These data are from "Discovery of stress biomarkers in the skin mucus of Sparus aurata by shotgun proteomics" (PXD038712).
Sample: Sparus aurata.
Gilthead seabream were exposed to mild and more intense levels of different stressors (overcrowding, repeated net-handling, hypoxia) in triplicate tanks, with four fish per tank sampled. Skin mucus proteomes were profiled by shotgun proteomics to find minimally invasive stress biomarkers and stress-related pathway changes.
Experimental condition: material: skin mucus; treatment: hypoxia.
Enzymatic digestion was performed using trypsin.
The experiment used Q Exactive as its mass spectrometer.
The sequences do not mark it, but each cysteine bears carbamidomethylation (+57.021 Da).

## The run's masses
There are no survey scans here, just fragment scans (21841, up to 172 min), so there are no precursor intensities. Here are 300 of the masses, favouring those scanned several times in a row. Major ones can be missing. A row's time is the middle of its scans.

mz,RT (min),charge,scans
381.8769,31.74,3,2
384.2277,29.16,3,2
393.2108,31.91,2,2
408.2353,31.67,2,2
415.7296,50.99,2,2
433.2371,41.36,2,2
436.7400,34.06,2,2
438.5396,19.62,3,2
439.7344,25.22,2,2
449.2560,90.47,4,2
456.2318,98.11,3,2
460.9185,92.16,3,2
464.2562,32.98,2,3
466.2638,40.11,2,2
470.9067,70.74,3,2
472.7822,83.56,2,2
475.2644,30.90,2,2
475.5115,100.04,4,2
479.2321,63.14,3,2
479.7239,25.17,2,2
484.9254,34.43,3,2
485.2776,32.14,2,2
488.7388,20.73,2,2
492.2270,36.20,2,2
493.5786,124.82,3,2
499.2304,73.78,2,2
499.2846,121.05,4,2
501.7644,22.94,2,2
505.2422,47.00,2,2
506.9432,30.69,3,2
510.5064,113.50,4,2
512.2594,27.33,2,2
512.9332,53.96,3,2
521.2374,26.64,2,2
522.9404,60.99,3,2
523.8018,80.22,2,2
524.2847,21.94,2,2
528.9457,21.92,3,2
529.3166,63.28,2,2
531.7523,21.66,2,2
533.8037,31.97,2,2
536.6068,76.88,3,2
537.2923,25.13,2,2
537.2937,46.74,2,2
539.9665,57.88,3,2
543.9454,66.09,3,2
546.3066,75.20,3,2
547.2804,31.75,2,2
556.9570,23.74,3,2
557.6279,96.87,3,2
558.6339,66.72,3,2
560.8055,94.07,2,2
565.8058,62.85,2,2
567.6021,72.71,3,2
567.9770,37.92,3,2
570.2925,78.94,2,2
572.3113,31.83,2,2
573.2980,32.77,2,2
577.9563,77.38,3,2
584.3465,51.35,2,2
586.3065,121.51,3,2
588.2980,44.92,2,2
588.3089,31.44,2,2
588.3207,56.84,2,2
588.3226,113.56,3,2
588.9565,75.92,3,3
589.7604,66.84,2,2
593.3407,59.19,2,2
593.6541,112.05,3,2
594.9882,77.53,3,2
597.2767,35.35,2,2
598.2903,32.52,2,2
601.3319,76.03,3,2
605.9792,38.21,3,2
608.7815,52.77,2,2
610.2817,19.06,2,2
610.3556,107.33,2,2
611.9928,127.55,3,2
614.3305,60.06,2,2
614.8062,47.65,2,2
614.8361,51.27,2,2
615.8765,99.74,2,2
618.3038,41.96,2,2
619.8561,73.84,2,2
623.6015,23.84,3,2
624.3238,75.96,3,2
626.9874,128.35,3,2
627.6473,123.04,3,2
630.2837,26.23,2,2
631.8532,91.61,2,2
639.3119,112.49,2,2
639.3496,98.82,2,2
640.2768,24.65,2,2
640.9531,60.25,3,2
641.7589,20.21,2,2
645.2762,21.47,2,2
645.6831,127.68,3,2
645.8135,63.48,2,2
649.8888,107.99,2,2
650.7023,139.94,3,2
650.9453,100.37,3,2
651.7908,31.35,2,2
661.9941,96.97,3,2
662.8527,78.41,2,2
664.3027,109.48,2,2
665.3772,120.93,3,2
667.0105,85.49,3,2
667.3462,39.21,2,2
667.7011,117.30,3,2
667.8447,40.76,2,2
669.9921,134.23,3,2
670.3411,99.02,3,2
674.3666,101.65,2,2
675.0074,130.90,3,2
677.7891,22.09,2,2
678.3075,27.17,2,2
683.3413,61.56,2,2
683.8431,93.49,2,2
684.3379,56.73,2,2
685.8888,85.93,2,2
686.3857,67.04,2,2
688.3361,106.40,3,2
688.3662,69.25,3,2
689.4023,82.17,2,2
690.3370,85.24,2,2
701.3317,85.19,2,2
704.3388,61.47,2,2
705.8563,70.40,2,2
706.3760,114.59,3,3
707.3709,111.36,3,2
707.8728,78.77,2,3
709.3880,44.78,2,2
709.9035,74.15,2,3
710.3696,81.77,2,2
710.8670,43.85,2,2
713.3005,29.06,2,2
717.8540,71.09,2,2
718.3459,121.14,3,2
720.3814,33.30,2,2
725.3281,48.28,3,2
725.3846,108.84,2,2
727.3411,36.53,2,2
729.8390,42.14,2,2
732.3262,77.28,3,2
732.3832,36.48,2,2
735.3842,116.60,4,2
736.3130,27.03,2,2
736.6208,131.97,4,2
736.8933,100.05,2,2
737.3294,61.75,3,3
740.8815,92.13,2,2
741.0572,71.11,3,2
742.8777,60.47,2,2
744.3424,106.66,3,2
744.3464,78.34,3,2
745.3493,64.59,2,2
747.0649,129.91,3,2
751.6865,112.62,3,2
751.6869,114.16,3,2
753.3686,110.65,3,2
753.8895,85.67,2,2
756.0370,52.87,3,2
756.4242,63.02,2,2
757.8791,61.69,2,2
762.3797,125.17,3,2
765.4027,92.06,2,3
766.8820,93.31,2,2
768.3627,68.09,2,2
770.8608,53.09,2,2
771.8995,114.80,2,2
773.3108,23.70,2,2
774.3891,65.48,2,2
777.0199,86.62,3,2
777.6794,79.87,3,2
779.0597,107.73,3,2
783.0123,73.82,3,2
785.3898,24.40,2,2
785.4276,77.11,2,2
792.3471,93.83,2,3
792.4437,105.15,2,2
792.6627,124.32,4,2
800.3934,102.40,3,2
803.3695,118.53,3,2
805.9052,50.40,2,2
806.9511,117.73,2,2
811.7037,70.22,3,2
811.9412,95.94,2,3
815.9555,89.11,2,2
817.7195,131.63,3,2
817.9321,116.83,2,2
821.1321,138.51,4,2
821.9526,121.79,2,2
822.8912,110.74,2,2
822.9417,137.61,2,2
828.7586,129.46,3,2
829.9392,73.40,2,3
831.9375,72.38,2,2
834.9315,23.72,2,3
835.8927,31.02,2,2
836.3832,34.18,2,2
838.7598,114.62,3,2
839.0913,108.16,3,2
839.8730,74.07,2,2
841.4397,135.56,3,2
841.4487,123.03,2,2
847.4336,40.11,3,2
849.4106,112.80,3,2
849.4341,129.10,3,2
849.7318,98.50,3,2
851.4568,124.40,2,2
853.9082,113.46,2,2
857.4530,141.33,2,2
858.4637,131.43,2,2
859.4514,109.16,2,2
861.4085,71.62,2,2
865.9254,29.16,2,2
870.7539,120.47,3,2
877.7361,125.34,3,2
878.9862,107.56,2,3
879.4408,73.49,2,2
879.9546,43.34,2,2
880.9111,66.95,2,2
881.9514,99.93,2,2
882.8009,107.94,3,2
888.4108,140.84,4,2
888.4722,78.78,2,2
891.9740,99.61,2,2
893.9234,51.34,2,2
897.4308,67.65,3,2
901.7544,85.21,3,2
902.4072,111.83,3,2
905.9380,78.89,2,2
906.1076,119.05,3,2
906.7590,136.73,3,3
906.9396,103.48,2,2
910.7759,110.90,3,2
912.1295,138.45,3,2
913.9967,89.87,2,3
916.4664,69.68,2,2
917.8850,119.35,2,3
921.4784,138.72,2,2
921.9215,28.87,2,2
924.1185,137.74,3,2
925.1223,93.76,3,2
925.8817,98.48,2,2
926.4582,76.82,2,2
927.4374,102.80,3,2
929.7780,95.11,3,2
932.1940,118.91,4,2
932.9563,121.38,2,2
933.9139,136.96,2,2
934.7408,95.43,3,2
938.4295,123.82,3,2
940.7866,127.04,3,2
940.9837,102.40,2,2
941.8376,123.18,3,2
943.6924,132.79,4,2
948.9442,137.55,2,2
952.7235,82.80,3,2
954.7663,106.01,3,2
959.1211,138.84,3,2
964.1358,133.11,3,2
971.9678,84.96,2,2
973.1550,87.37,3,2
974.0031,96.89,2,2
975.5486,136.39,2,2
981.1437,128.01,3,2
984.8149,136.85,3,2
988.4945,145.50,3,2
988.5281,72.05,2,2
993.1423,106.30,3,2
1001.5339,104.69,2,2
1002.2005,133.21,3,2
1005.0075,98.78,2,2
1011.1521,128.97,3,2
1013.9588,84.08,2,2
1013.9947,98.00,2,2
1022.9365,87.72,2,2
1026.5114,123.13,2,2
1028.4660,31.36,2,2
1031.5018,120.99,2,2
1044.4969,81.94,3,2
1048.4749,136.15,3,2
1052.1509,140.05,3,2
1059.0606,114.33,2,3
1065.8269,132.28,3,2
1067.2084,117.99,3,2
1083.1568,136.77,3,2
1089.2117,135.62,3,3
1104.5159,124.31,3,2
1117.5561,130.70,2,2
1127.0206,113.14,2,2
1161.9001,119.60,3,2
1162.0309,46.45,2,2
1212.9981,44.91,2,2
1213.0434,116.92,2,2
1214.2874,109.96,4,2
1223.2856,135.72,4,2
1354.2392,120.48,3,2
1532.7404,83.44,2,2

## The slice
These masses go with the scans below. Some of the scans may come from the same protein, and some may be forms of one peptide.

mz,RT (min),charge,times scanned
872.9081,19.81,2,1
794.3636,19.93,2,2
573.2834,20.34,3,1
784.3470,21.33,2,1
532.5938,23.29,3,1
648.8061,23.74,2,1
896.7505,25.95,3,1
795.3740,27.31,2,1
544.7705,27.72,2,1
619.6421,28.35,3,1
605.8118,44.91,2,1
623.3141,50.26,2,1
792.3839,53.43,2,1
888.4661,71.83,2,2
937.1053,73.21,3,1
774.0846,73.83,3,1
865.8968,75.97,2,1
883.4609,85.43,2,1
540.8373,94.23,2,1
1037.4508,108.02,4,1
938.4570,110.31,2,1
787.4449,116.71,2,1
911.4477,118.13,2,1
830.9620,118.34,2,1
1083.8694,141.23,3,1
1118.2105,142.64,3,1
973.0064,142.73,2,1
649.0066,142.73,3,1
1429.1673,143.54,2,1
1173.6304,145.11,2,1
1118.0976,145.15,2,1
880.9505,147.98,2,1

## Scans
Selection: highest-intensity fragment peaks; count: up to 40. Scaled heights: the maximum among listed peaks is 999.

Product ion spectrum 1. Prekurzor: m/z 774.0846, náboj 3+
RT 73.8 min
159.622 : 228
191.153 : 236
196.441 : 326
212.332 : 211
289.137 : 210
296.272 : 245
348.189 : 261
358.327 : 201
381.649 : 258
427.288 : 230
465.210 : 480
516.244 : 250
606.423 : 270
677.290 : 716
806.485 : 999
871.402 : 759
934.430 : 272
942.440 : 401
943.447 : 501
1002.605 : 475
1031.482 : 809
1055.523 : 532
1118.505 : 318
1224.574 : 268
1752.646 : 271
Fragment matches: 465.210 -> y4 | 677.290 -> y6 +PD | 934.430 -> y9 +GSL | 1031.482 -> y10 +P | 516.244 -> y10²⁺ | 1118.505 -> y11 +S | 806.485 -> b8 | 1002.605 -> b10 +PV
Interpretation: LATRPPVAPVLSSPGSLPDCGTK
Confidence: 90%

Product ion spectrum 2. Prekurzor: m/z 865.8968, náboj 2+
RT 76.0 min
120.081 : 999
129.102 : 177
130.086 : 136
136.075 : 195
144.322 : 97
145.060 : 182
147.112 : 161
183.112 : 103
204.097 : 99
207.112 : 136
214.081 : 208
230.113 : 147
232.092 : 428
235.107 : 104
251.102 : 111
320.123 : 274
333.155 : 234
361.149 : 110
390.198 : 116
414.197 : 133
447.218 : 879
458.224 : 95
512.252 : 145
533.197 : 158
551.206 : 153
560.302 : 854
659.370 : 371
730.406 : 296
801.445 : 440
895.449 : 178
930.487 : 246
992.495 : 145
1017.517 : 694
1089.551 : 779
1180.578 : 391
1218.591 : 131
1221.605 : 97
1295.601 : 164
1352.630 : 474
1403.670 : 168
Fragment matches: 147.112 -> y1 +K | 390.198 -> y3 +NE | 447.218 -> y4 +G | 560.302 -> y5 +I | 659.370 -> y6 +V | 730.406 -> y7 +A | 801.445 -> y8 +A | 930.487 -> y9 +E | 1017.517 -> y10 +S | 1180.578 -> y11 +Y | 1295.601 -> y12 +D | 1352.630 -> y13 +G | 145.060 -> b2 +SG | 232.092 -> b3 +S | 551.206 -> b6 +FGD | 129.102 -> y1-H2O | 130.086 -> y1-NH3 | 214.081 -> b3-H2O | 361.149 -> b4-H2O | 533.197 -> b6-H2O | 204.097 -> a3 | 207.112 -> internal SF-CO | 235.107 -> internal SF | 251.102 -> internal YS | 320.123 -> internal FGD | 414.197 -> internal IGNE | 120.081 -> immonium F | 136.075 -> immonium Y
Interpretation: SGSFGDYSEAAVIGNEK
Confidence: 99%

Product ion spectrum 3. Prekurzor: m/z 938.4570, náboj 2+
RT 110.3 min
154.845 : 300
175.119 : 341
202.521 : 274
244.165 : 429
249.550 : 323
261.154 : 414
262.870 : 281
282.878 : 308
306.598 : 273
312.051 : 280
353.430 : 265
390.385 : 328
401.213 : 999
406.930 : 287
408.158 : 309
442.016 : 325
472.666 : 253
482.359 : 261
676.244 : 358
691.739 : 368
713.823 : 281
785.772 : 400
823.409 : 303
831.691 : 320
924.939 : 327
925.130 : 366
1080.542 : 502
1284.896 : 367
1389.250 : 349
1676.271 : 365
Fragment matches: 175.119 -> y1 +R | 401.213 -> y3 +PE | 823.409 -> y7 | 1080.542 -> y10 +VTG | 408.158 -> b3 +FME
Interpretation: FMEFQLVTGGLHDPER
Confidence: 90%

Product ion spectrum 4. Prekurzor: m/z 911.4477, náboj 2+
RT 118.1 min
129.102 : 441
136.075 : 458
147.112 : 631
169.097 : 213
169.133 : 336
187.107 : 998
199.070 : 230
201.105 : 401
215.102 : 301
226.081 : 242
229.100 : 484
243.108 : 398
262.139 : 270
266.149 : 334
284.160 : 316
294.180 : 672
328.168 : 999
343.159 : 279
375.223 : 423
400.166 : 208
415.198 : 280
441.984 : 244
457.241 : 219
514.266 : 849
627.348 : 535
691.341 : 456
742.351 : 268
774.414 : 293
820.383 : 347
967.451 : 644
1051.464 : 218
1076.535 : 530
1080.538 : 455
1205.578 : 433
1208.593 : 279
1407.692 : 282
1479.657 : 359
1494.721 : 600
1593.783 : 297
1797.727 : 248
Fragment matches: 147.112 -> y1 +K | 262.139 -> y2 +D | 375.223 -> y3 +L | 691.341 -> y6 +CGV | 820.383 -> y7 +E | 967.451 -> y8 +F | 1080.538 -> y9 +L | 1208.593 -> y10 +Q | 1407.692 -> y12 +AQ | 1494.721 -> y13 +S | 1593.783 -> y14 +V | 229.100 -> b2 +MP | 328.168 -> b3 +V | 415.198 -> b4 +S | 742.351 -> b7 +AQQ | 129.102 -> y1-H2O | 201.105 -> a2 | 169.097 -> internal VS-H2O | 187.107 -> internal VS | 266.149 -> internal PVS-H2O | 284.160 -> internal PVS
Interpretation: MPVSAQQLFECGVLDK
Confidence: 99%

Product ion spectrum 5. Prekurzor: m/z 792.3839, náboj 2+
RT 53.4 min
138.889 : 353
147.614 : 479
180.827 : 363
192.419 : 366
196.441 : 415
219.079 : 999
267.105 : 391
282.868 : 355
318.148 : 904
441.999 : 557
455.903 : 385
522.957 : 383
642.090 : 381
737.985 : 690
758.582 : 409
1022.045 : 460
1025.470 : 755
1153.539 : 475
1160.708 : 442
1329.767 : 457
Fragment matches: 1025.470 -> y8 | 1153.539 -> y9 +Q | 219.079 -> b2 +AM(+15.99) | 318.148 -> b3 +V
Interpretation: AM(+15.99)VLQGQCQEYLK
Confidence: 90%

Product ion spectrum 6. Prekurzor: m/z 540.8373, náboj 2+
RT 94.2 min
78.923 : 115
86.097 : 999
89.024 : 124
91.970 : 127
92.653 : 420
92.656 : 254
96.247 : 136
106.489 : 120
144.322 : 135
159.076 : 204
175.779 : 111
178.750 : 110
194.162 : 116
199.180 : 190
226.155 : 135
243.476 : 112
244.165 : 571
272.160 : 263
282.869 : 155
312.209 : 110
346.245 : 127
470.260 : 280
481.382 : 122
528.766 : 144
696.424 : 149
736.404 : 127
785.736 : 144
Fragment matches: 244.165 -> y2 +PK | 470.260 -> y4 +PE | 696.424 -> y6 +LL | 159.076 -> b2 +TG | 272.160 -> b3 +L | 226.155 -> y2-H2O | 86.097 -> immonium L/I
Interpretation: TGLLLLPEPK
Confidence: 99%

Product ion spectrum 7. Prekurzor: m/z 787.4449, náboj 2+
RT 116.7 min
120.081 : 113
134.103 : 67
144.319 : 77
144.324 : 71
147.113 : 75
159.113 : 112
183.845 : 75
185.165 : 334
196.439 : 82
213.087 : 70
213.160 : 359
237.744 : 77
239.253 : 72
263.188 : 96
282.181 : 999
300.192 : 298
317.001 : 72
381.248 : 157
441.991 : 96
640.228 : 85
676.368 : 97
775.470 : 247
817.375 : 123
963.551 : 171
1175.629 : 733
Fragment matches: 147.113 -> y1 +K | 775.470 -> y7 | 963.551 -> y9 +ST | 1175.629 -> y11 +PD | 213.160 -> b2 +VL | 300.192 -> b3 +S | 282.181 -> b3-H2O | 381.248 -> b4-H2O | 185.165 -> a2 | 213.087 -> internal PD | 120.081 -> immonium F
Interpretation: VLSVPDSTPFTAVLK
Confidence: 90%

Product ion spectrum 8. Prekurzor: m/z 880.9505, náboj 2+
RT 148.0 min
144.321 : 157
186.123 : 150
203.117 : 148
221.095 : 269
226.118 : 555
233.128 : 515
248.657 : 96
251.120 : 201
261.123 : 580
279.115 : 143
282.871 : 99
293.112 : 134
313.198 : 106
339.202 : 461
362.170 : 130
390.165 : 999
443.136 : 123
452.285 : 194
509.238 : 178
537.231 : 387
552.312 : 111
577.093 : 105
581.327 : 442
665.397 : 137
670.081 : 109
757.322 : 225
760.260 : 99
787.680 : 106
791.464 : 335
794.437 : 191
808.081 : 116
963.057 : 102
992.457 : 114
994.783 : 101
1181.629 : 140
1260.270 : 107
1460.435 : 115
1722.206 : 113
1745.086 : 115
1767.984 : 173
Fragment matches: 221.095 -> y2 +MA | 757.322 -> y6 | 552.312 -> b5 | 665.397 -> b6 +L | 794.437 -> b7 +E | 186.123 -> a2
Interpretation: NVPQLLEPIPYEFMA
Confidence: 90%

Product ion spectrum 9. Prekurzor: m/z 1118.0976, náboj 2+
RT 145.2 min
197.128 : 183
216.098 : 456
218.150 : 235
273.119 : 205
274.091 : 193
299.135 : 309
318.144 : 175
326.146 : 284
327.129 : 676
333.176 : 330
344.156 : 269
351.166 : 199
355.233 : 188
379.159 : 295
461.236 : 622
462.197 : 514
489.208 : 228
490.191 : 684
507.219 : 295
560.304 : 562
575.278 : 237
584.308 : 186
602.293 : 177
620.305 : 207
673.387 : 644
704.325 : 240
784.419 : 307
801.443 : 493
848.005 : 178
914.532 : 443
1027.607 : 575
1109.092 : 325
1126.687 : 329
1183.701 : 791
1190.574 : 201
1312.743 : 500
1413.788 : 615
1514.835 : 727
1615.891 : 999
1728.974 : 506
Fragment matches: 218.150 -> y2 +AK | 333.176 -> y3 +D | 461.236 -> y4 +Q | 560.304 -> y5 +V | 673.387 -> y6 +L | 801.443 -> y7 +Q | 914.532 -> y8 +L | 1027.607 -> y9 +L | 1126.687 -> y10 +V | 1183.701 -> y11 +G | 1312.743 -> y12 +E | 1413.788 -> y13 +T | 1514.835 -> y14 +T | 1615.891 -> y15 +T | 1728.974 -> y16 +L | 216.098 -> b2 +QS | 273.119 -> b3 +G | 344.156 -> b4 +A | 507.219 -> b5 +Y | 620.305 -> b6 +L | 784.419 -> y7-NH3 | 326.146 -> b4-H2O | 327.129 -> b4-NH3 | 489.208 -> b5-H2O | 490.191 -> b5-NH3 | 602.293 -> b6-H2O | 704.325 -> b7-NH3 | 1190.574 -> b12-H2O | 1109.092 -> p-H2O²⁺ | 355.233 -> internal LLQ | 379.159 -> internal SGAY
Interpretation: QSGAYLTTTEGVLLQLVQDAK
Confidence: 99%

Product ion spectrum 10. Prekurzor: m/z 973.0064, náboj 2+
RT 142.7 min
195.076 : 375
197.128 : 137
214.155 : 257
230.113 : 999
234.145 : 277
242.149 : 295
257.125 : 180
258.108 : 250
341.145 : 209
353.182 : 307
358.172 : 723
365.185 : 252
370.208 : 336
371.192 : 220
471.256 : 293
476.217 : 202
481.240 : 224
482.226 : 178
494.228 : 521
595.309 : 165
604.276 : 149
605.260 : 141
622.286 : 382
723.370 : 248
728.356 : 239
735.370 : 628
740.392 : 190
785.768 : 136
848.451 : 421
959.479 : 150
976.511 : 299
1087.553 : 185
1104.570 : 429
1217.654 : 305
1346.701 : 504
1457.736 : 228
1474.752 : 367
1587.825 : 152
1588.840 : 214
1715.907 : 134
Fragment matches: 234.145 -> y2 +SK | 365.185 -> y3 +M | 494.228 -> y4 +E | 622.286 -> y5 +Q | 735.370 -> y6 +I | 848.451 -> y7 +I | 976.511 -> y8 +Q | 1104.570 -> y9 +Q | 1217.654 -> y10 +L | 1346.701 -> y11 +E | 1474.752 -> y12 +Q | 1587.825 -> y13 +L | 1715.907 -> y14 +Q | 230.113 -> b2 +TQ | 358.172 -> b3 +Q | 471.256 -> b4 +L | 728.356 -> b6 +QE | 476.217 -> y4-H2O | 604.276 -> y5-H2O | 605.260 -> y5-NH3 | 959.479 -> y8-NH3 | 1087.553 -> y9-NH3 | 1457.736 -> y12-NH3 | 341.145 -> b3-NH3 | 214.155 -> internal QL-CO | 242.149 -> internal QL | 257.125 -> internal QQ | 258.108 -> internal QE | 353.182 -> internal LQE-H2O | 370.208 -> internal QQL | 371.192 -> internal LQE | 1588.840 -> y13 isotope
Interpretation: TQQLQELQQIIQEMSK
Confidence: 99%

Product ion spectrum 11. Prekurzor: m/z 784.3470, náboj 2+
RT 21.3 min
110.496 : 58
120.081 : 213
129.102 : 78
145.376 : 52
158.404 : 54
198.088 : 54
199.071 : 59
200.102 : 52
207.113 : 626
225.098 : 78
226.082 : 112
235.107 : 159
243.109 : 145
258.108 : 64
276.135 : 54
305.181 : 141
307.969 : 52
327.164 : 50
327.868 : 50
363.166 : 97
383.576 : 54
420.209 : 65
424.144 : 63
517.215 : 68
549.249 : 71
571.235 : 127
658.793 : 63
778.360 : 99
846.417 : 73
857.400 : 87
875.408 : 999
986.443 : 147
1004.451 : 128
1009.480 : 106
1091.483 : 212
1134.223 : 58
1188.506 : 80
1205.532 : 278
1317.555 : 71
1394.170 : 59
Fragment matches: 305.181 -> y3 +SAK | 420.209 -> y4 +D | 549.249 -> y5 +E | 778.360 -> y7 +TQ | 875.408 -> y8 +P | 1004.451 -> y9 +E | 1091.483 -> y10 +S | 1205.532 -> y11 +N | 235.107 -> b2 +SF | 363.166 -> b3 +Q | 129.102 -> y1-H2O | 857.400 -> y8-H2O | 986.443 -> y9-H2O | 1188.506 -> y11-NH3 | 207.113 -> a2 | 243.109 -> internal QN | 258.108 -> internal QE | 276.135 -> internal FQ | 327.164 -> internal PTQ | 571.235 -> internal PTQED | 120.081 -> immonium F
Interpretation: SFQNSEPTQEDSAK
Confidence: 99%

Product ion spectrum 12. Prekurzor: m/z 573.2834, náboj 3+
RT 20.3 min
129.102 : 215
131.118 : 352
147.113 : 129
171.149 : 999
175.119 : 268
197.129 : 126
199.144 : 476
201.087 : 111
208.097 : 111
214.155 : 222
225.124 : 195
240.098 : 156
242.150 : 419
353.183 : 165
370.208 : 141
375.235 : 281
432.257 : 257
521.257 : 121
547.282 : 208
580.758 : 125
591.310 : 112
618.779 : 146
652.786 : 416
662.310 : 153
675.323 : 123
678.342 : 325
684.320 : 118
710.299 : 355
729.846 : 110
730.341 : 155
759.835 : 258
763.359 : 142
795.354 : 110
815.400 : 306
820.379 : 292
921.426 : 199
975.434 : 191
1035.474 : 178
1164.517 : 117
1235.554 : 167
Fragment matches: 147.113 -> y1 +K | 432.257 -> y3 +ER | 547.282 -> y4 +D | 662.310 -> y5 +D | 763.359 -> y6 +T | 820.379 -> y7 +G | 921.426 -> y8 +T | 1035.474 -> y9 +N | 1164.517 -> y10 +E | 1235.554 -> y11 +A | 242.150 -> b2 +IQ | 370.208 -> b3 +Q | 129.102 -> y1-H2O | 729.846 -> y13-H2O²⁺ | 730.341 -> y13-NH3²⁺ | 225.124 -> b2-NH3 | 353.183 -> b3-NH3 | 214.155 -> a2
Interpretation: IQQLAENTGTDDERK
Confidence: 99%

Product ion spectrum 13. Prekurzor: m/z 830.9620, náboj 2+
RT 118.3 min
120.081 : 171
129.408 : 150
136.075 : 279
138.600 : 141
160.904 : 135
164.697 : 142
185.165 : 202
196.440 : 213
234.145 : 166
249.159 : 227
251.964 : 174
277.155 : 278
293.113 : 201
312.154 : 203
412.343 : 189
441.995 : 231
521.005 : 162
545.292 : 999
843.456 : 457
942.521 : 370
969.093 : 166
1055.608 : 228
Fragment matches: 234.145 -> y2 +SK | 545.292 -> y5 +PDV | 843.456 -> y8 +GQL | 942.521 -> y9 +V | 1055.608 -> y10 +L | 277.155 -> b2 +LY | 249.159 -> a2 | 293.113 -> internal YE | 312.154 -> internal PDV | 136.075 -> immonium Y
Interpretation: LYESLLVGQLPDVSK
Confidence: 90%

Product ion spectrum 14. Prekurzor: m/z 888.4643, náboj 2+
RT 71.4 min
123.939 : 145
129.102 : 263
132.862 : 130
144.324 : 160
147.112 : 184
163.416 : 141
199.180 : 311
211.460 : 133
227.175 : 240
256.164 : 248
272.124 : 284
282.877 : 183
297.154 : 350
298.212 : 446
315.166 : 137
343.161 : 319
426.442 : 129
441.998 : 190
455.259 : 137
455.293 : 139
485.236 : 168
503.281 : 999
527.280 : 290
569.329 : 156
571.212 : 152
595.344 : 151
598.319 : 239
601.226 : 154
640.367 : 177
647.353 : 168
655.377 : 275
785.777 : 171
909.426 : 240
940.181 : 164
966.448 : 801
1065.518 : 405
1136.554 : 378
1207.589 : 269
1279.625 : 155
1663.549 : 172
Fragment matches: 147.112 -> y1 +K | 503.281 -> y5 | 909.426 -> y8 +YQD | 966.448 -> y9 +G | 1065.518 -> y10 +V | 1136.554 -> y11 +A | 1207.589 -> y12 +A | 227.175 -> b2 +LL | 298.212 -> b3 +A | 569.329 -> b6 +AEA | 640.367 -> b7 +A | 129.102 -> y1-H2O | 199.180 -> a2 | 256.164 -> internal LAA | 272.124 -> internal AAE | 343.161 -> internal AAEA
Interpretation: LLAAEAAAVGYQDPSTAK
Confidence: 99%

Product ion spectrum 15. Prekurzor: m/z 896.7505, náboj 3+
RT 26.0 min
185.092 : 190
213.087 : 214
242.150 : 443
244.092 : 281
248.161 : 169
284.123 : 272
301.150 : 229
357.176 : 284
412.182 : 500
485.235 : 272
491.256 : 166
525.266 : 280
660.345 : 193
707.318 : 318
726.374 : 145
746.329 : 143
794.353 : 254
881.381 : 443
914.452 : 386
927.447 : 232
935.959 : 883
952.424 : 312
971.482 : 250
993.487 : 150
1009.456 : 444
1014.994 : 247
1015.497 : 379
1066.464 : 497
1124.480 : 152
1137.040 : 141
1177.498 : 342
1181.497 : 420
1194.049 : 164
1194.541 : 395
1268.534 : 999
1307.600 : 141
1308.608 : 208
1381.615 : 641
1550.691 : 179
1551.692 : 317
Fragment matches: -
Interpretation: no peptide assigned

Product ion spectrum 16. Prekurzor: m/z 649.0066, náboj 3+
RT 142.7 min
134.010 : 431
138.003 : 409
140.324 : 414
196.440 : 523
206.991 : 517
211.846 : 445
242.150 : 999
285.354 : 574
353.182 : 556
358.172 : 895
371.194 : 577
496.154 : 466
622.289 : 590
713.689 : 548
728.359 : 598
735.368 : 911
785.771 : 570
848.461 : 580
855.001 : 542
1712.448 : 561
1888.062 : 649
The same neutral mass as scan 10, at another charge and at about the same time. Recurring here: scan 10's b3, b6, y5, y6 and y7.
Fragment matches: 622.289 -> y5 | 735.368 -> y6 +I | 848.461 -> y7 +I | 358.172 -> b3 +TQQ | 728.359 -> b6 +LQE | 353.182 -> internal LQE-H2O | 371.194 -> internal LQE
Interpretation: TQQLQELQQIIQEMSK
Confidence: 90%

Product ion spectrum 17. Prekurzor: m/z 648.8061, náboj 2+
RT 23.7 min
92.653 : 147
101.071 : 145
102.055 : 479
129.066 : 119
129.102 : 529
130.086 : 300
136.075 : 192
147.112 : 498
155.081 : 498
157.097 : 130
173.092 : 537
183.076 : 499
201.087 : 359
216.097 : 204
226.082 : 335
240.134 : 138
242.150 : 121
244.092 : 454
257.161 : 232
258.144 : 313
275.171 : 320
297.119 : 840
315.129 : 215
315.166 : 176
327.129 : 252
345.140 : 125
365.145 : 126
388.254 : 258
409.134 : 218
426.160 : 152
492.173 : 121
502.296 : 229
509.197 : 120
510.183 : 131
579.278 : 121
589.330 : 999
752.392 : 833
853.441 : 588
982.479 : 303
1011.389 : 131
Fragment matches: 147.112 -> y1 +K | 275.171 -> y2 +Q | 388.254 -> y3 +L | 502.296 -> y4 +N | 589.330 -> y5 +S | 752.392 -> y6 +Y | 853.441 -> y7 +T | 982.479 -> y8 +E | 201.087 -> b2 +EA | 315.129 -> b3 +N | 129.102 -> y1-H2O | 130.086 -> y1-NH3 | 257.161 -> y2-H2O | 258.144 -> y2-NH3 | 183.076 -> b2-H2O | 297.119 -> b3-H2O | 426.160 -> b4-H2O | 102.055 -> a1 | 173.092 -> a2 | 216.097 -> internal NE-CO | 226.082 -> internal NE-H2O | 242.150 -> internal LQ | 244.092 -> internal NE | 315.166 -> internal SNL | 327.129 -> internal NET-H2O | 345.140 -> internal NET | 365.145 -> internal YSN | 101.071 -> immonium Q | 136.075 -> immonium Y
Interpretation: EANETYSNLQK
Confidence: 99%

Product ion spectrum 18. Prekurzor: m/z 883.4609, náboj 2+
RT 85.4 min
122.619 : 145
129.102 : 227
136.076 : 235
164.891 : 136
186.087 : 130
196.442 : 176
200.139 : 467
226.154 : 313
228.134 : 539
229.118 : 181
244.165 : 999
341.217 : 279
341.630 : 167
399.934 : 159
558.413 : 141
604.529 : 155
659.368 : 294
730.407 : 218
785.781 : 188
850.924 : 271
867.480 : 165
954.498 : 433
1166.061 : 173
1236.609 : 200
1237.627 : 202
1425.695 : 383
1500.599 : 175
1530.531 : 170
Fragment matches: 244.165 -> y2 +PK | 659.368 -> y6 | 730.407 -> y7 +A | 954.498 -> y9 +SH | 1425.695 -> y13 | 228.134 -> b2 +NL | 341.217 -> b3 +L | 129.102 -> y1-H2O | 226.154 -> y2-H2O | 200.139 -> a2 | 229.118 -> internal LD
Interpretation: NLLDENLSHALSQSPK
Confidence: 90%

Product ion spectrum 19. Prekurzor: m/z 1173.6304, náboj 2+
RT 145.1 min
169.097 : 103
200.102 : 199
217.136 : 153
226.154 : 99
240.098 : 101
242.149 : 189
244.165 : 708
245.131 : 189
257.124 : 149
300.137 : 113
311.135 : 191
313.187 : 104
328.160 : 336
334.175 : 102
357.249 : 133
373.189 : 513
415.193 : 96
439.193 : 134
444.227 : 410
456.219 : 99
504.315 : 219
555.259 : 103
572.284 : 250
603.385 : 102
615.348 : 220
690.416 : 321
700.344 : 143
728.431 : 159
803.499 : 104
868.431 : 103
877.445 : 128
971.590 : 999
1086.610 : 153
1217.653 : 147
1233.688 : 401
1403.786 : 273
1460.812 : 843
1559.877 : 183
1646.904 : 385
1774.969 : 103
Fragment matches: 244.165 -> y2 +PK | 357.249 -> y3 +L | 504.315 -> y4 +F | 603.385 -> y5 +V | 690.416 -> y6 +S | 803.499 -> y7 +L | 971.590 -> y9 +PA | 1086.610 -> y10 +D | 1233.688 -> y11 +F | 1403.786 -> y13 +GI | 1460.812 -> y14 +G | 1559.877 -> y15 +V | 1646.904 -> y16 +S | 1774.969 -> y17 +Q | 245.131 -> b2 +ML | 373.189 -> b3 +Q | 444.227 -> b4 +A | 572.284 -> b5 +Q | 700.344 -> b6 +Q | 226.154 -> y2-H2O | 555.259 -> b5-NH3 | 868.431 -> b8-H2O | 217.136 -> a2 | 169.097 -> internal PA | 200.102 -> internal QA | 242.149 -> internal LQ | 257.124 -> internal QQ | 313.187 -> internal LQA | 328.160 -> internal QAQ | 334.175 -> internal SVF | 415.193 -> internal AQQS | 456.219 -> internal QAQQ | 615.348 -> internal PALSVF
Interpretation: MLQAQQSVGGIFDPALSVFLPK
Confidence: 99%

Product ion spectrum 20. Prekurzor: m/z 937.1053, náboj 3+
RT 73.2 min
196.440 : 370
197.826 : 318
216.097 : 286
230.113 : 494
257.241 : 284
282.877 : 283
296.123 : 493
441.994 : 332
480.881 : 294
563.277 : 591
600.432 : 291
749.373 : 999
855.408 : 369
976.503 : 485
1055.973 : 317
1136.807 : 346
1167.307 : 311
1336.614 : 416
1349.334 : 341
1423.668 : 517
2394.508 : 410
Fragment matches: 563.277 -> y5 | 749.373 -> y7 +SV | 976.503 -> y9 +NL | 1336.614 -> y13 | 1423.668 -> y14 +S | 230.113 -> b2 +TQ | 216.097 -> internal QS
Interpretation: TQSQEDLSAPSELSGSTDNLSVNSNTK
Confidence: 60%

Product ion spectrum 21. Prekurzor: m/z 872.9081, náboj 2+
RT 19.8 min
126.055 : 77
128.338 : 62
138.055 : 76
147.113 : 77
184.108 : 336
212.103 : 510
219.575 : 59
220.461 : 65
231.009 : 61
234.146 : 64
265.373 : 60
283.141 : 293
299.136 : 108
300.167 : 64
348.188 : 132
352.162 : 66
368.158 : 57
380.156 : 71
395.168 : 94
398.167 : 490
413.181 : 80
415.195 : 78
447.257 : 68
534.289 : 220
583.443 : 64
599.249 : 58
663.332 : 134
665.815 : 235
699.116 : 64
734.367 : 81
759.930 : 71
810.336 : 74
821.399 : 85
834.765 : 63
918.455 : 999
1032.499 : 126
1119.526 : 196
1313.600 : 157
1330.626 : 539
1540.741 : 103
Fragment matches: 147.113 -> y1 +K | 234.146 -> y2 +S | 348.188 -> y3 +N | 447.257 -> y4 +V | 534.289 -> y5 +S | 663.332 -> y6 +E | 734.367 -> y7 +A | 821.399 -> y8 +S | 918.455 -> y9 +P | 1032.499 -> y10 +N | 1119.526 -> y11 +S | 1313.600 -> y13-H2O | 810.336 -> b8-NH3 | 299.136 -> internal SNP
Interpretation: RAADPN(+0.98)SNPSAESVNSK
Confidence: 55%
Other candidates: RAADPNSNPSAESVNSK via the M+1 peak (35%)
Either deamidation, or the instrument picked a heavier isotope.

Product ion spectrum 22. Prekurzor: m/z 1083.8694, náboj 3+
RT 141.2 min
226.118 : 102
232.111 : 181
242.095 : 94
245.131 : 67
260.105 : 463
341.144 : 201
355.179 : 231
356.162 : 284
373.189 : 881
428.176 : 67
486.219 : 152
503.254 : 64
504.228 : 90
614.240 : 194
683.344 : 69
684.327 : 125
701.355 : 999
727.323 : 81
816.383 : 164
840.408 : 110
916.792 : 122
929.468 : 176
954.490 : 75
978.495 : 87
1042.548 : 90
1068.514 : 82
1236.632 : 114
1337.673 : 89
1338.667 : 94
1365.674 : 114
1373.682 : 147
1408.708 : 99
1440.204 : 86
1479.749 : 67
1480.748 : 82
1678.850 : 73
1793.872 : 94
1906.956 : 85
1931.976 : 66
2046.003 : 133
Fragment matches: 503.254 -> y4 | 701.355 -> y6 +PT | 816.383 -> y7 +D | 929.468 -> y8 +I | 1042.548 -> y9 +I | 1236.632 -> y11 +GH | 1337.673 -> y12 +T | 1408.708 -> y13 +A | 1479.749 -> y14 +A | 1678.850 -> y16 +AQ | 1793.872 -> y17 +D | 1906.956 -> y18 +L | 1373.682 -> y26²⁺ | 260.105 -> b2 +QM | 373.189 -> b3 +L | 504.228 -> b4 +M | 683.344 -> y6-H2O | 684.327 -> y6-NH3 | 242.095 -> b2-H2O | 355.179 -> b3-H2O | 356.162 -> b3-NH3 | 486.219 -> b4-H2O | 232.111 -> a2 | 226.118 -> internal PQ | 245.131 -> internal ML | 341.144 -> internal PQD | 428.176 -> internal PQDS | 614.240 -> internal PQDSAD | 1338.667 -> y12 isotope | 1480.748 -> y14 isotope
Interpretation: QMLMPQDSADLLLDAQAATGHIIDPTNNQK
Confidence: 99%

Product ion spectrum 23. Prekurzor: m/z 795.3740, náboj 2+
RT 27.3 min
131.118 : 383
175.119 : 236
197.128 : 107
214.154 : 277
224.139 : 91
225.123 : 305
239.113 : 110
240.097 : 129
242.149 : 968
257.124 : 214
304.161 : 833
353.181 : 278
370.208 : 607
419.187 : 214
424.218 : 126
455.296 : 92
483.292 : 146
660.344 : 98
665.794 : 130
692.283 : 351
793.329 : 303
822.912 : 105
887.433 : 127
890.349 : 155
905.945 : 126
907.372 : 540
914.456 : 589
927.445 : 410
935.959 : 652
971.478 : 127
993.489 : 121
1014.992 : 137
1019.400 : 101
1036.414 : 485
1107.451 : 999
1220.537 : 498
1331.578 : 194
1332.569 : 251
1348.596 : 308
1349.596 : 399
Relative to scan 12, this peptide measures about 128.09 Da lighter. Recurring here: scan 12's b2 and b3. Shifted by that mass: scan 12's y3 to 304.161 (y2 here), y4 to 419.187 (y3 here), y7 to 692.283 (y6 here), y8 to 793.329 (y7 here), y9 to 907.372 (y8 here).
Fragment matches: 175.119 -> y1 +R | 304.161 -> y2 +E | 419.187 -> y3 +D | 692.283 -> y6 +GTD | 793.329 -> y7 +T | 907.372 -> y8 +N | 1036.414 -> y9 +E | 1107.451 -> y10 +A | 1220.537 -> y11 +L | 1348.596 -> y12 +Q | 242.149 -> b2 +IQ | 370.208 -> b3 +Q | 483.292 -> b4 +L | 890.349 -> y8-NH3 | 1331.578 -> y12-NH3 | 665.794 -> y12-H2O²⁺ | 224.139 -> b2-H2O | 225.123 -> b2-NH3 | 353.181 -> b3-NH3 | 214.154 -> a2 | 455.296 -> a4 | 257.124 -> internal QQ | 1349.596 -> y12 isotope
Interpretation: IQQLAENTGTDDER
Confidence: 99%

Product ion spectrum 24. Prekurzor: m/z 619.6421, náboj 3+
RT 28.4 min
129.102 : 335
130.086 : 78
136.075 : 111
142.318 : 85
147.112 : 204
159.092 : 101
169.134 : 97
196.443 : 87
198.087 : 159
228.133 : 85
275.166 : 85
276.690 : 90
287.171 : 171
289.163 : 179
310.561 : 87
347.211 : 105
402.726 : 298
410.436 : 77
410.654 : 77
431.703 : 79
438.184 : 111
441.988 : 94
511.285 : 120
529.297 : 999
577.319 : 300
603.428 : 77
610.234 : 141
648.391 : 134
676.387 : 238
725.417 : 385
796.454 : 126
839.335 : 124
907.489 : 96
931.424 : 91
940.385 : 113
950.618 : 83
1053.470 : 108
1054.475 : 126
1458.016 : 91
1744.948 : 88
Fragment matches: 147.112 -> y1 +K | 438.184 -> y3 +CM | 610.234 -> y5 +GD | 839.335 -> y7 +TQ | 940.385 -> y8 +T | 1053.470 -> y9 +I | 577.319 -> b5 | 289.163 -> b5²⁺ | 676.387 -> b6 +V | 402.726 -> b7²⁺ +Q | 129.102 -> y1-H2O | 130.086 -> y1-NH3 | 648.391 -> a6 | 1054.475 -> y9 isotope
Interpretation: RPVSHVQITTQGDCMK
Confidence: 99%

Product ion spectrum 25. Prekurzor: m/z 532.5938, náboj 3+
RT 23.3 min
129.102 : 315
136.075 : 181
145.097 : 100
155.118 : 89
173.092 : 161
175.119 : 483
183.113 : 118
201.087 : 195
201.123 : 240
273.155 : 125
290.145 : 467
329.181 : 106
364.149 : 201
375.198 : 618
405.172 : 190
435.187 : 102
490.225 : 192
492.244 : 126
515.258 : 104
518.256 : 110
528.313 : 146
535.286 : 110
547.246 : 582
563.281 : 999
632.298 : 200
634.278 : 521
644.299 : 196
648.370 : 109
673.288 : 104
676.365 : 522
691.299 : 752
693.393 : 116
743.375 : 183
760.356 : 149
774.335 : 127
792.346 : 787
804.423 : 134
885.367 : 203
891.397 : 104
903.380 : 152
Fragment matches: 175.119 -> y1 +R | 375.198 -> y3 +AE | 490.225 -> y4 +D | 547.246 -> y5 +G | 634.278 -> y6 +S | 691.299 -> y7 +G | 792.346 -> y8 +T | 329.181 -> b3 +KAE | 492.244 -> b4 +Y | 563.281 -> b5 +A | 676.365 -> b6 +L | 804.423 -> b7 +Q | 673.288 -> y7-H2O | 774.335 -> y8-H2O | 903.380 -> y9-NH3 | 183.113 -> b2-NH3 | 535.286 -> a5 | 648.370 -> a6 | 173.092 -> internal AE-CO | 201.087 -> internal AE | 364.149 -> internal AEY | 435.187 -> internal AEYA | 136.075 -> immonium Y
Interpretation: KAEYALQTGSGDAER
Confidence: 99%

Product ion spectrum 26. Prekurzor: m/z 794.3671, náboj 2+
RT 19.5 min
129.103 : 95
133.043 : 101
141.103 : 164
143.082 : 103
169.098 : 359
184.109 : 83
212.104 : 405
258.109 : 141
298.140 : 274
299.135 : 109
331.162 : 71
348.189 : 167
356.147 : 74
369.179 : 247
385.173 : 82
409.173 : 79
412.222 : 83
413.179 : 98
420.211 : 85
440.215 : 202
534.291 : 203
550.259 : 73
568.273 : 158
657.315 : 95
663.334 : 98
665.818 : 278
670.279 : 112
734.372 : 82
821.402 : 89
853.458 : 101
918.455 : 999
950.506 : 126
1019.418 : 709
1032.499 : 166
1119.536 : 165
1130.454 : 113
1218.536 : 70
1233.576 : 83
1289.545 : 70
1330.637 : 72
Fragment matches: 348.189 -> y3 +NSK | 534.291 -> y5 +SV | 663.334 -> y6 +E | 734.372 -> y7 +A | 821.402 -> y8 +S | 918.455 -> y9 +P | 1032.499 -> y10 +N | 1119.536 -> y11 +S | 1233.576 -> y12 +N | 1330.637 -> y13 +P | 665.818 -> y13²⁺ | 143.082 -> b2 +AA | 258.109 -> b3 +D | 670.279 -> b7 | 129.103 -> y1-H2O | 331.162 -> y3-NH3 | 184.109 -> internal PN-CO | 212.104 -> internal PN | 299.135 -> internal PNS | 385.173 -> internal PSAE | 413.179 -> internal PNSN
Interpretation: AADPNSNPSAESVNSK
Confidence: 99%

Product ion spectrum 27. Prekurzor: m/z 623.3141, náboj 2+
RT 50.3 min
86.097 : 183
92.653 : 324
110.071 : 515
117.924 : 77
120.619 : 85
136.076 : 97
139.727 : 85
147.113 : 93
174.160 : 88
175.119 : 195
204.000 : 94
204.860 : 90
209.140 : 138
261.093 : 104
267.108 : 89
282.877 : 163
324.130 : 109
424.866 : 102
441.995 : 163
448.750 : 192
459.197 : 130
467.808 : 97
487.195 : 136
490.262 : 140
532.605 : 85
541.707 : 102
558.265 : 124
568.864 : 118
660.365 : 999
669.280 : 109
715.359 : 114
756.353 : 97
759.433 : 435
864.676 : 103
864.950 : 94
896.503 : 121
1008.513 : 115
Fragment matches: 175.119 -> y1 +R | 490.262 -> y4 +LSD | 660.365 -> y6 +GL | 759.433 -> y7 +V | 896.503 -> y8 +H | 448.750 -> y8²⁺ | 487.195 -> b4 | 1008.513 -> y9-NH3 | 459.197 -> a4 | 267.108 -> internal EH | 324.130 -> internal GEH | 86.097 -> immonium L/I | 110.071 -> immonium H | 136.076 -> immonium Y
Interpretation: YGEHVGLLSDR
Confidence: 99%

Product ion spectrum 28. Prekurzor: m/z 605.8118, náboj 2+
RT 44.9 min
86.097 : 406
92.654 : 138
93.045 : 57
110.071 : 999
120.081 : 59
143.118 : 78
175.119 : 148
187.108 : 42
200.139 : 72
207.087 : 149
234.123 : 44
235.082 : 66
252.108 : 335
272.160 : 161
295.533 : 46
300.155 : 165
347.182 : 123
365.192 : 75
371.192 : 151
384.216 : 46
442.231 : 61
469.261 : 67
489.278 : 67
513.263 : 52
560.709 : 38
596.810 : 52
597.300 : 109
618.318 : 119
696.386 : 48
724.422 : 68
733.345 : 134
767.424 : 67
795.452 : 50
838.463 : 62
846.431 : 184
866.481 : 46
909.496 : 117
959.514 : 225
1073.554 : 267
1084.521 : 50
Fragment matches: 175.119 -> y1 +R | 489.278 -> y4 +NLS | 618.318 -> y5 +E | 733.345 -> y6 +D | 846.431 -> y7 +L | 959.514 -> y8 +L | 1073.554 -> y9 +N | 252.108 -> b2 +HN | 365.192 -> b3 +L | 235.082 -> b2-NH3 | 347.182 -> b3-H2O | 596.810 -> p-H2O²⁺ | 597.300 -> p-NH3²⁺ | 86.097 -> immonium L/I | 110.071 -> immonium H
Interpretation: HNLLDENLSR
Confidence: 99%

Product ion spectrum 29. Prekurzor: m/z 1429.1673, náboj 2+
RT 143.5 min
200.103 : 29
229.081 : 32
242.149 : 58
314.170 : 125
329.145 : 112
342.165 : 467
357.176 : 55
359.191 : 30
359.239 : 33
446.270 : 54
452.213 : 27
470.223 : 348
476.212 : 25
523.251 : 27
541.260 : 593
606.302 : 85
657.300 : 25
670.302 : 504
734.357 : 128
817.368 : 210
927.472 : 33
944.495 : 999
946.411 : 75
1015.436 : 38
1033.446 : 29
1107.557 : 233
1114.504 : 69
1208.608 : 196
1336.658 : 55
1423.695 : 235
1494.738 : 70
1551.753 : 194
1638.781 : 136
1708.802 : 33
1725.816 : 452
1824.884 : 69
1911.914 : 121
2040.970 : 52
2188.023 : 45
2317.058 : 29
Fragment matches: 359.239 -> y3 +ALR | 446.270 -> y4 +S | 606.302 -> y5 +C | 734.357 -> y6 +Q | 944.495 -> y8 +PI | 1107.557 -> y9 +Y | 1208.608 -> y10 +T | 1336.658 -> y11 +Q | 1423.695 -> y12 +S | 1494.738 -> y13 +A | 1551.753 -> y14 +G | 1638.781 -> y15 +S | 1725.816 -> y16 +S | 1824.884 -> y17 +V | 1911.914 -> y18 +S | 2040.970 -> y19 +E | 2188.023 -> y20 +F | 2317.058 -> y21 +E | 229.081 -> b2 +(+42.01)-AD | 342.165 -> b3 +L | 470.223 -> b4 +Q | 541.260 -> b5 +A | 670.302 -> b6 +E | 817.368 -> b7 +F | 946.411 -> b8 +E | 1033.446 -> b9 +S | 927.472 -> y8-NH3 | 1708.802 -> y16-NH3 | 452.213 -> b4-H2O | 523.251 -> b5-H2O | 1015.436 -> b9-H2O | 1114.504 -> b10-H2O | 314.170 -> a3 | 200.103 -> internal QA | 242.149 -> internal LQ | 329.145 -> internal QAE | 357.176 -> internal DLQ | 476.212 -> internal QAEF | 657.300 -> internal PIQCSA
Interpretation: (+42.01)-ADLQAEFESVSSGASQTYPIQCSALR
Confidence: 99%

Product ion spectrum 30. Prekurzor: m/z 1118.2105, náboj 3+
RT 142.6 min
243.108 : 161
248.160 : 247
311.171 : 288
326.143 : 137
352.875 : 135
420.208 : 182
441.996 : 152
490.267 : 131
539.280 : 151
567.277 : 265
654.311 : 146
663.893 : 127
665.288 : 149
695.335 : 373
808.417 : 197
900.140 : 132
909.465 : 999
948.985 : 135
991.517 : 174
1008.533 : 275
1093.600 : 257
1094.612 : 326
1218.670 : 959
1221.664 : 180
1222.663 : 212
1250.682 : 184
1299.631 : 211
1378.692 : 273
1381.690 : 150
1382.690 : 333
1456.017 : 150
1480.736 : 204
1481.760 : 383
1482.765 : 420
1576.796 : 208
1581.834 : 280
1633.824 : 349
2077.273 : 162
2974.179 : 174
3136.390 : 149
Fragment matches: 248.160 -> y2 +TK | 420.208 -> y4 +GD | 567.277 -> y5 +F | 695.335 -> y6 +Q | 808.417 -> y7 +I | 909.465 -> y8 +T | 1008.533 -> y9 +V | 1218.670 -> y11 +PL | 1378.692 -> y12 +C | 1576.796 -> y14 +PT | 1633.824 -> y15 +G | 1299.631 -> b11 | 243.108 -> internal QN | 490.267 -> internal TIQF
Interpretation: DIQNTQCLLNVEYQGPTCPLVTIQFGDTK
Confidence: 90%

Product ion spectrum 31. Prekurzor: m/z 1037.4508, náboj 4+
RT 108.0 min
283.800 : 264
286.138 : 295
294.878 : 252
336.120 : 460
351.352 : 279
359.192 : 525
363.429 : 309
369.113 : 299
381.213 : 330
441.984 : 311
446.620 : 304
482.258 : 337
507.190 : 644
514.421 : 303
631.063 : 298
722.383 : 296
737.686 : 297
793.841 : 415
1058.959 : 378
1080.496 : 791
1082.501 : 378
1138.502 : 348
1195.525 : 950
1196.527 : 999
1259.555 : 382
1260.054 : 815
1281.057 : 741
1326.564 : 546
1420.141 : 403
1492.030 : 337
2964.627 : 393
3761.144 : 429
Fragment matches: 381.213 -> y3 +FSK | 482.258 -> y4 +T | 1080.496 -> y9 | 1195.525 -> y10 +D | 1326.564 -> y11 +M | 793.841 -> y13²⁺ +PY | 286.138 -> b3 +GDL | 1281.057 -> b25²⁺ | 336.120 -> internal N(+0.98)GY | 507.190 -> internal DPYM | 1196.527 -> y10 isotope
Interpretation: GDLTGGMTQHYARSEVVHGGGN(+0.98)GYDPYMDGYNTYTFSK
Confidence: 55%

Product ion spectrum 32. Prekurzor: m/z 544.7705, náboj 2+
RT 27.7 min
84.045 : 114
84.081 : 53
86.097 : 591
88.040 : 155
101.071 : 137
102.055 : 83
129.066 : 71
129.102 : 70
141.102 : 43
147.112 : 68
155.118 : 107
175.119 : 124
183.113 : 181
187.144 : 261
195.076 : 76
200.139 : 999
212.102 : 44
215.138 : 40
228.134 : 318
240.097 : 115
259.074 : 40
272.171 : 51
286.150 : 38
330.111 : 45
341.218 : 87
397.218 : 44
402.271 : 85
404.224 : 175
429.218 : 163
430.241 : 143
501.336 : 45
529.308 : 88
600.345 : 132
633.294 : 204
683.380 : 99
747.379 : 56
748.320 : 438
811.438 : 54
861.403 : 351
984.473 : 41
Fragment matches: 175.119 -> y1 +R | 404.224 -> y3 +TQ | 633.294 -> y5 +ND | 748.320 -> y6 +D | 861.403 -> y7 +I | 228.134 -> b2 +NL | 341.218 -> b3 +I | 286.150 -> y2-NH3 | 200.139 -> a2 | 84.045 -> immonium Q-NH3 | 86.097 -> immonium L/I | 88.040 -> immonium D | 101.071 -> immonium Q
Interpretation: NLIDNDTQR
Confidence: 99%
Apparently also in the isolation window: TLQM(+15.99)AVSAPR (2+, m/z 545.29): 215.138 -> b2 | 272.171 -> y2 | 430.241 -> y4 | 529.308 -> y5 | 600.345 -> y6 | 747.379 -> y7

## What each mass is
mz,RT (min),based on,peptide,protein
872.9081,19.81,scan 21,RAADPN(+0.98)SNPSAESVNSK (uncertain),PDS5A
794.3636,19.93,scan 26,AADPNSNPSAESVNSK,PDS5A
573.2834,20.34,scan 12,IQQLAENTGTDDERK,PGM3
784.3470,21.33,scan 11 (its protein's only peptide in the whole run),SFQNSEPTQEDSAK,DGKA (rests on one peptide)
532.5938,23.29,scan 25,KAEYALQTGSGDAER,Desmoplakin b (A0A671W225)
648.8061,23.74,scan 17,EANETYSNLQK,Desmoplakin b (A0A671W225)
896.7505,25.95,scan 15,unknown,-
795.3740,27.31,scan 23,IQQLAENTGTDDER,PGM3
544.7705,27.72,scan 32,NLIDNDTQR,Desmoplakin b (A0A671W225)
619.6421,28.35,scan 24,RPVSHVQITTQGDCMK,PHGDH
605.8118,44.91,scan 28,HNLLDENLSR,Desmoplakin b (A0A671W225)
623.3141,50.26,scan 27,YGEHVGLLSDR,Desmoplakin b (A0A671W225)
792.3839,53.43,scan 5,AM(+15.99)VLQGQCQEYLK,Desmoplakin b (A0A671W225)
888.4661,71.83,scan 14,LLAAEAAAVGYQDPSTAK,Desmoplakin b (A0A671W225)
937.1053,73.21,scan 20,TQSQEDLSAPSELSGSTDNLSVNSNTK (uncertain),"apol1, if the peptide is right"
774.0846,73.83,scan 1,LATRPPVAPVLSSPGSLPDCGTK,RNF31
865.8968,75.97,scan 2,SGSFGDYSEAAVIGNEK,Keratin 99 (A0A671TU92) (or a close relative)
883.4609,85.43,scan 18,NLLDENLSHALSQSPK,Desmoplakin b (A0A671W225)
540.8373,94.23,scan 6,TGLLLLPEPK,Desmoplakin b (A0A671W225)
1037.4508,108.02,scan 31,GDLTGGMTQHYARSEVVHGGGN(+0.98)GYDPYMDGYNTYTFSK (uncertain),"Desmoplakin b (A0A671W225), if the peptide is right"
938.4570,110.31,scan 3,FMEFQLVTGGLHDPER,Desmoplakin b (A0A671W225)
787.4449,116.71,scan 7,VLSVPDSTPFTAVLK,UFM1
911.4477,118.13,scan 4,MPVSAQQLFECGVLDK,Desmoplakin b (A0A671W225)
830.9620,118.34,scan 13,LYESLLVGQLPDVSK,GYS1
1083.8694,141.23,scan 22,QMLMPQDSADLLLDAQAATGHIIDPTNNQK,Desmoplakin b (A0A671W225)
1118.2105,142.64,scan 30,DIQNTQCLLNVEYQGPTCPLVTIQFGDTK,SND1
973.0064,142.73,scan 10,TQQLQELQQIIQEMSK,Desmoplakin b (A0A671W225)
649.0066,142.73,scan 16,TQQLQELQQIIQEMSK,Desmoplakin b (A0A671W225)
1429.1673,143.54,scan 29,(+42.01)-ADLQAEFESVSSGASQTYPIQCSALR,eif5a2
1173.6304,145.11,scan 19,MLQAQQSVGGIFDPALSVFLPK,Desmoplakin b (A0A671W225)
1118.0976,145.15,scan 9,QSGAYLTTTEGVLLQLVQDAK,ISOC2
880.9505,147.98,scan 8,NVPQLLEPIPYEFMA,RPL21

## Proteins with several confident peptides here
- Scans 3, 4, 5, 6, 10, 14, 16, 17, 18, 19, 22, 25, 27, 28 and 32: 14 peptides of Desmoplakin b (LOC115591463, A0A671W225). These scans cover residues 112-139, 290-305, 410-420, 951-961, 1642-1650, 2062-2079, 2614-2629, 3099-3108, 3228-3257, 3407-3422, 3801-3822, 3870-3879 and 4530-4545 of its 4676 residues. Scan 31 may belong here too.
- Scans 12 and 23: 2 peptides of Phosphoacetylglucosamine mutase (PGM3, A0A671X0C9). These scans cover residues 389-403 of its 546 residues.
- Scans 21 and 26: 2 peptides of PDS5 cohesin associated factor A (PDS5A, A0A671TFZ7). These scans cover residues 1260-1276 of its 1367 residues.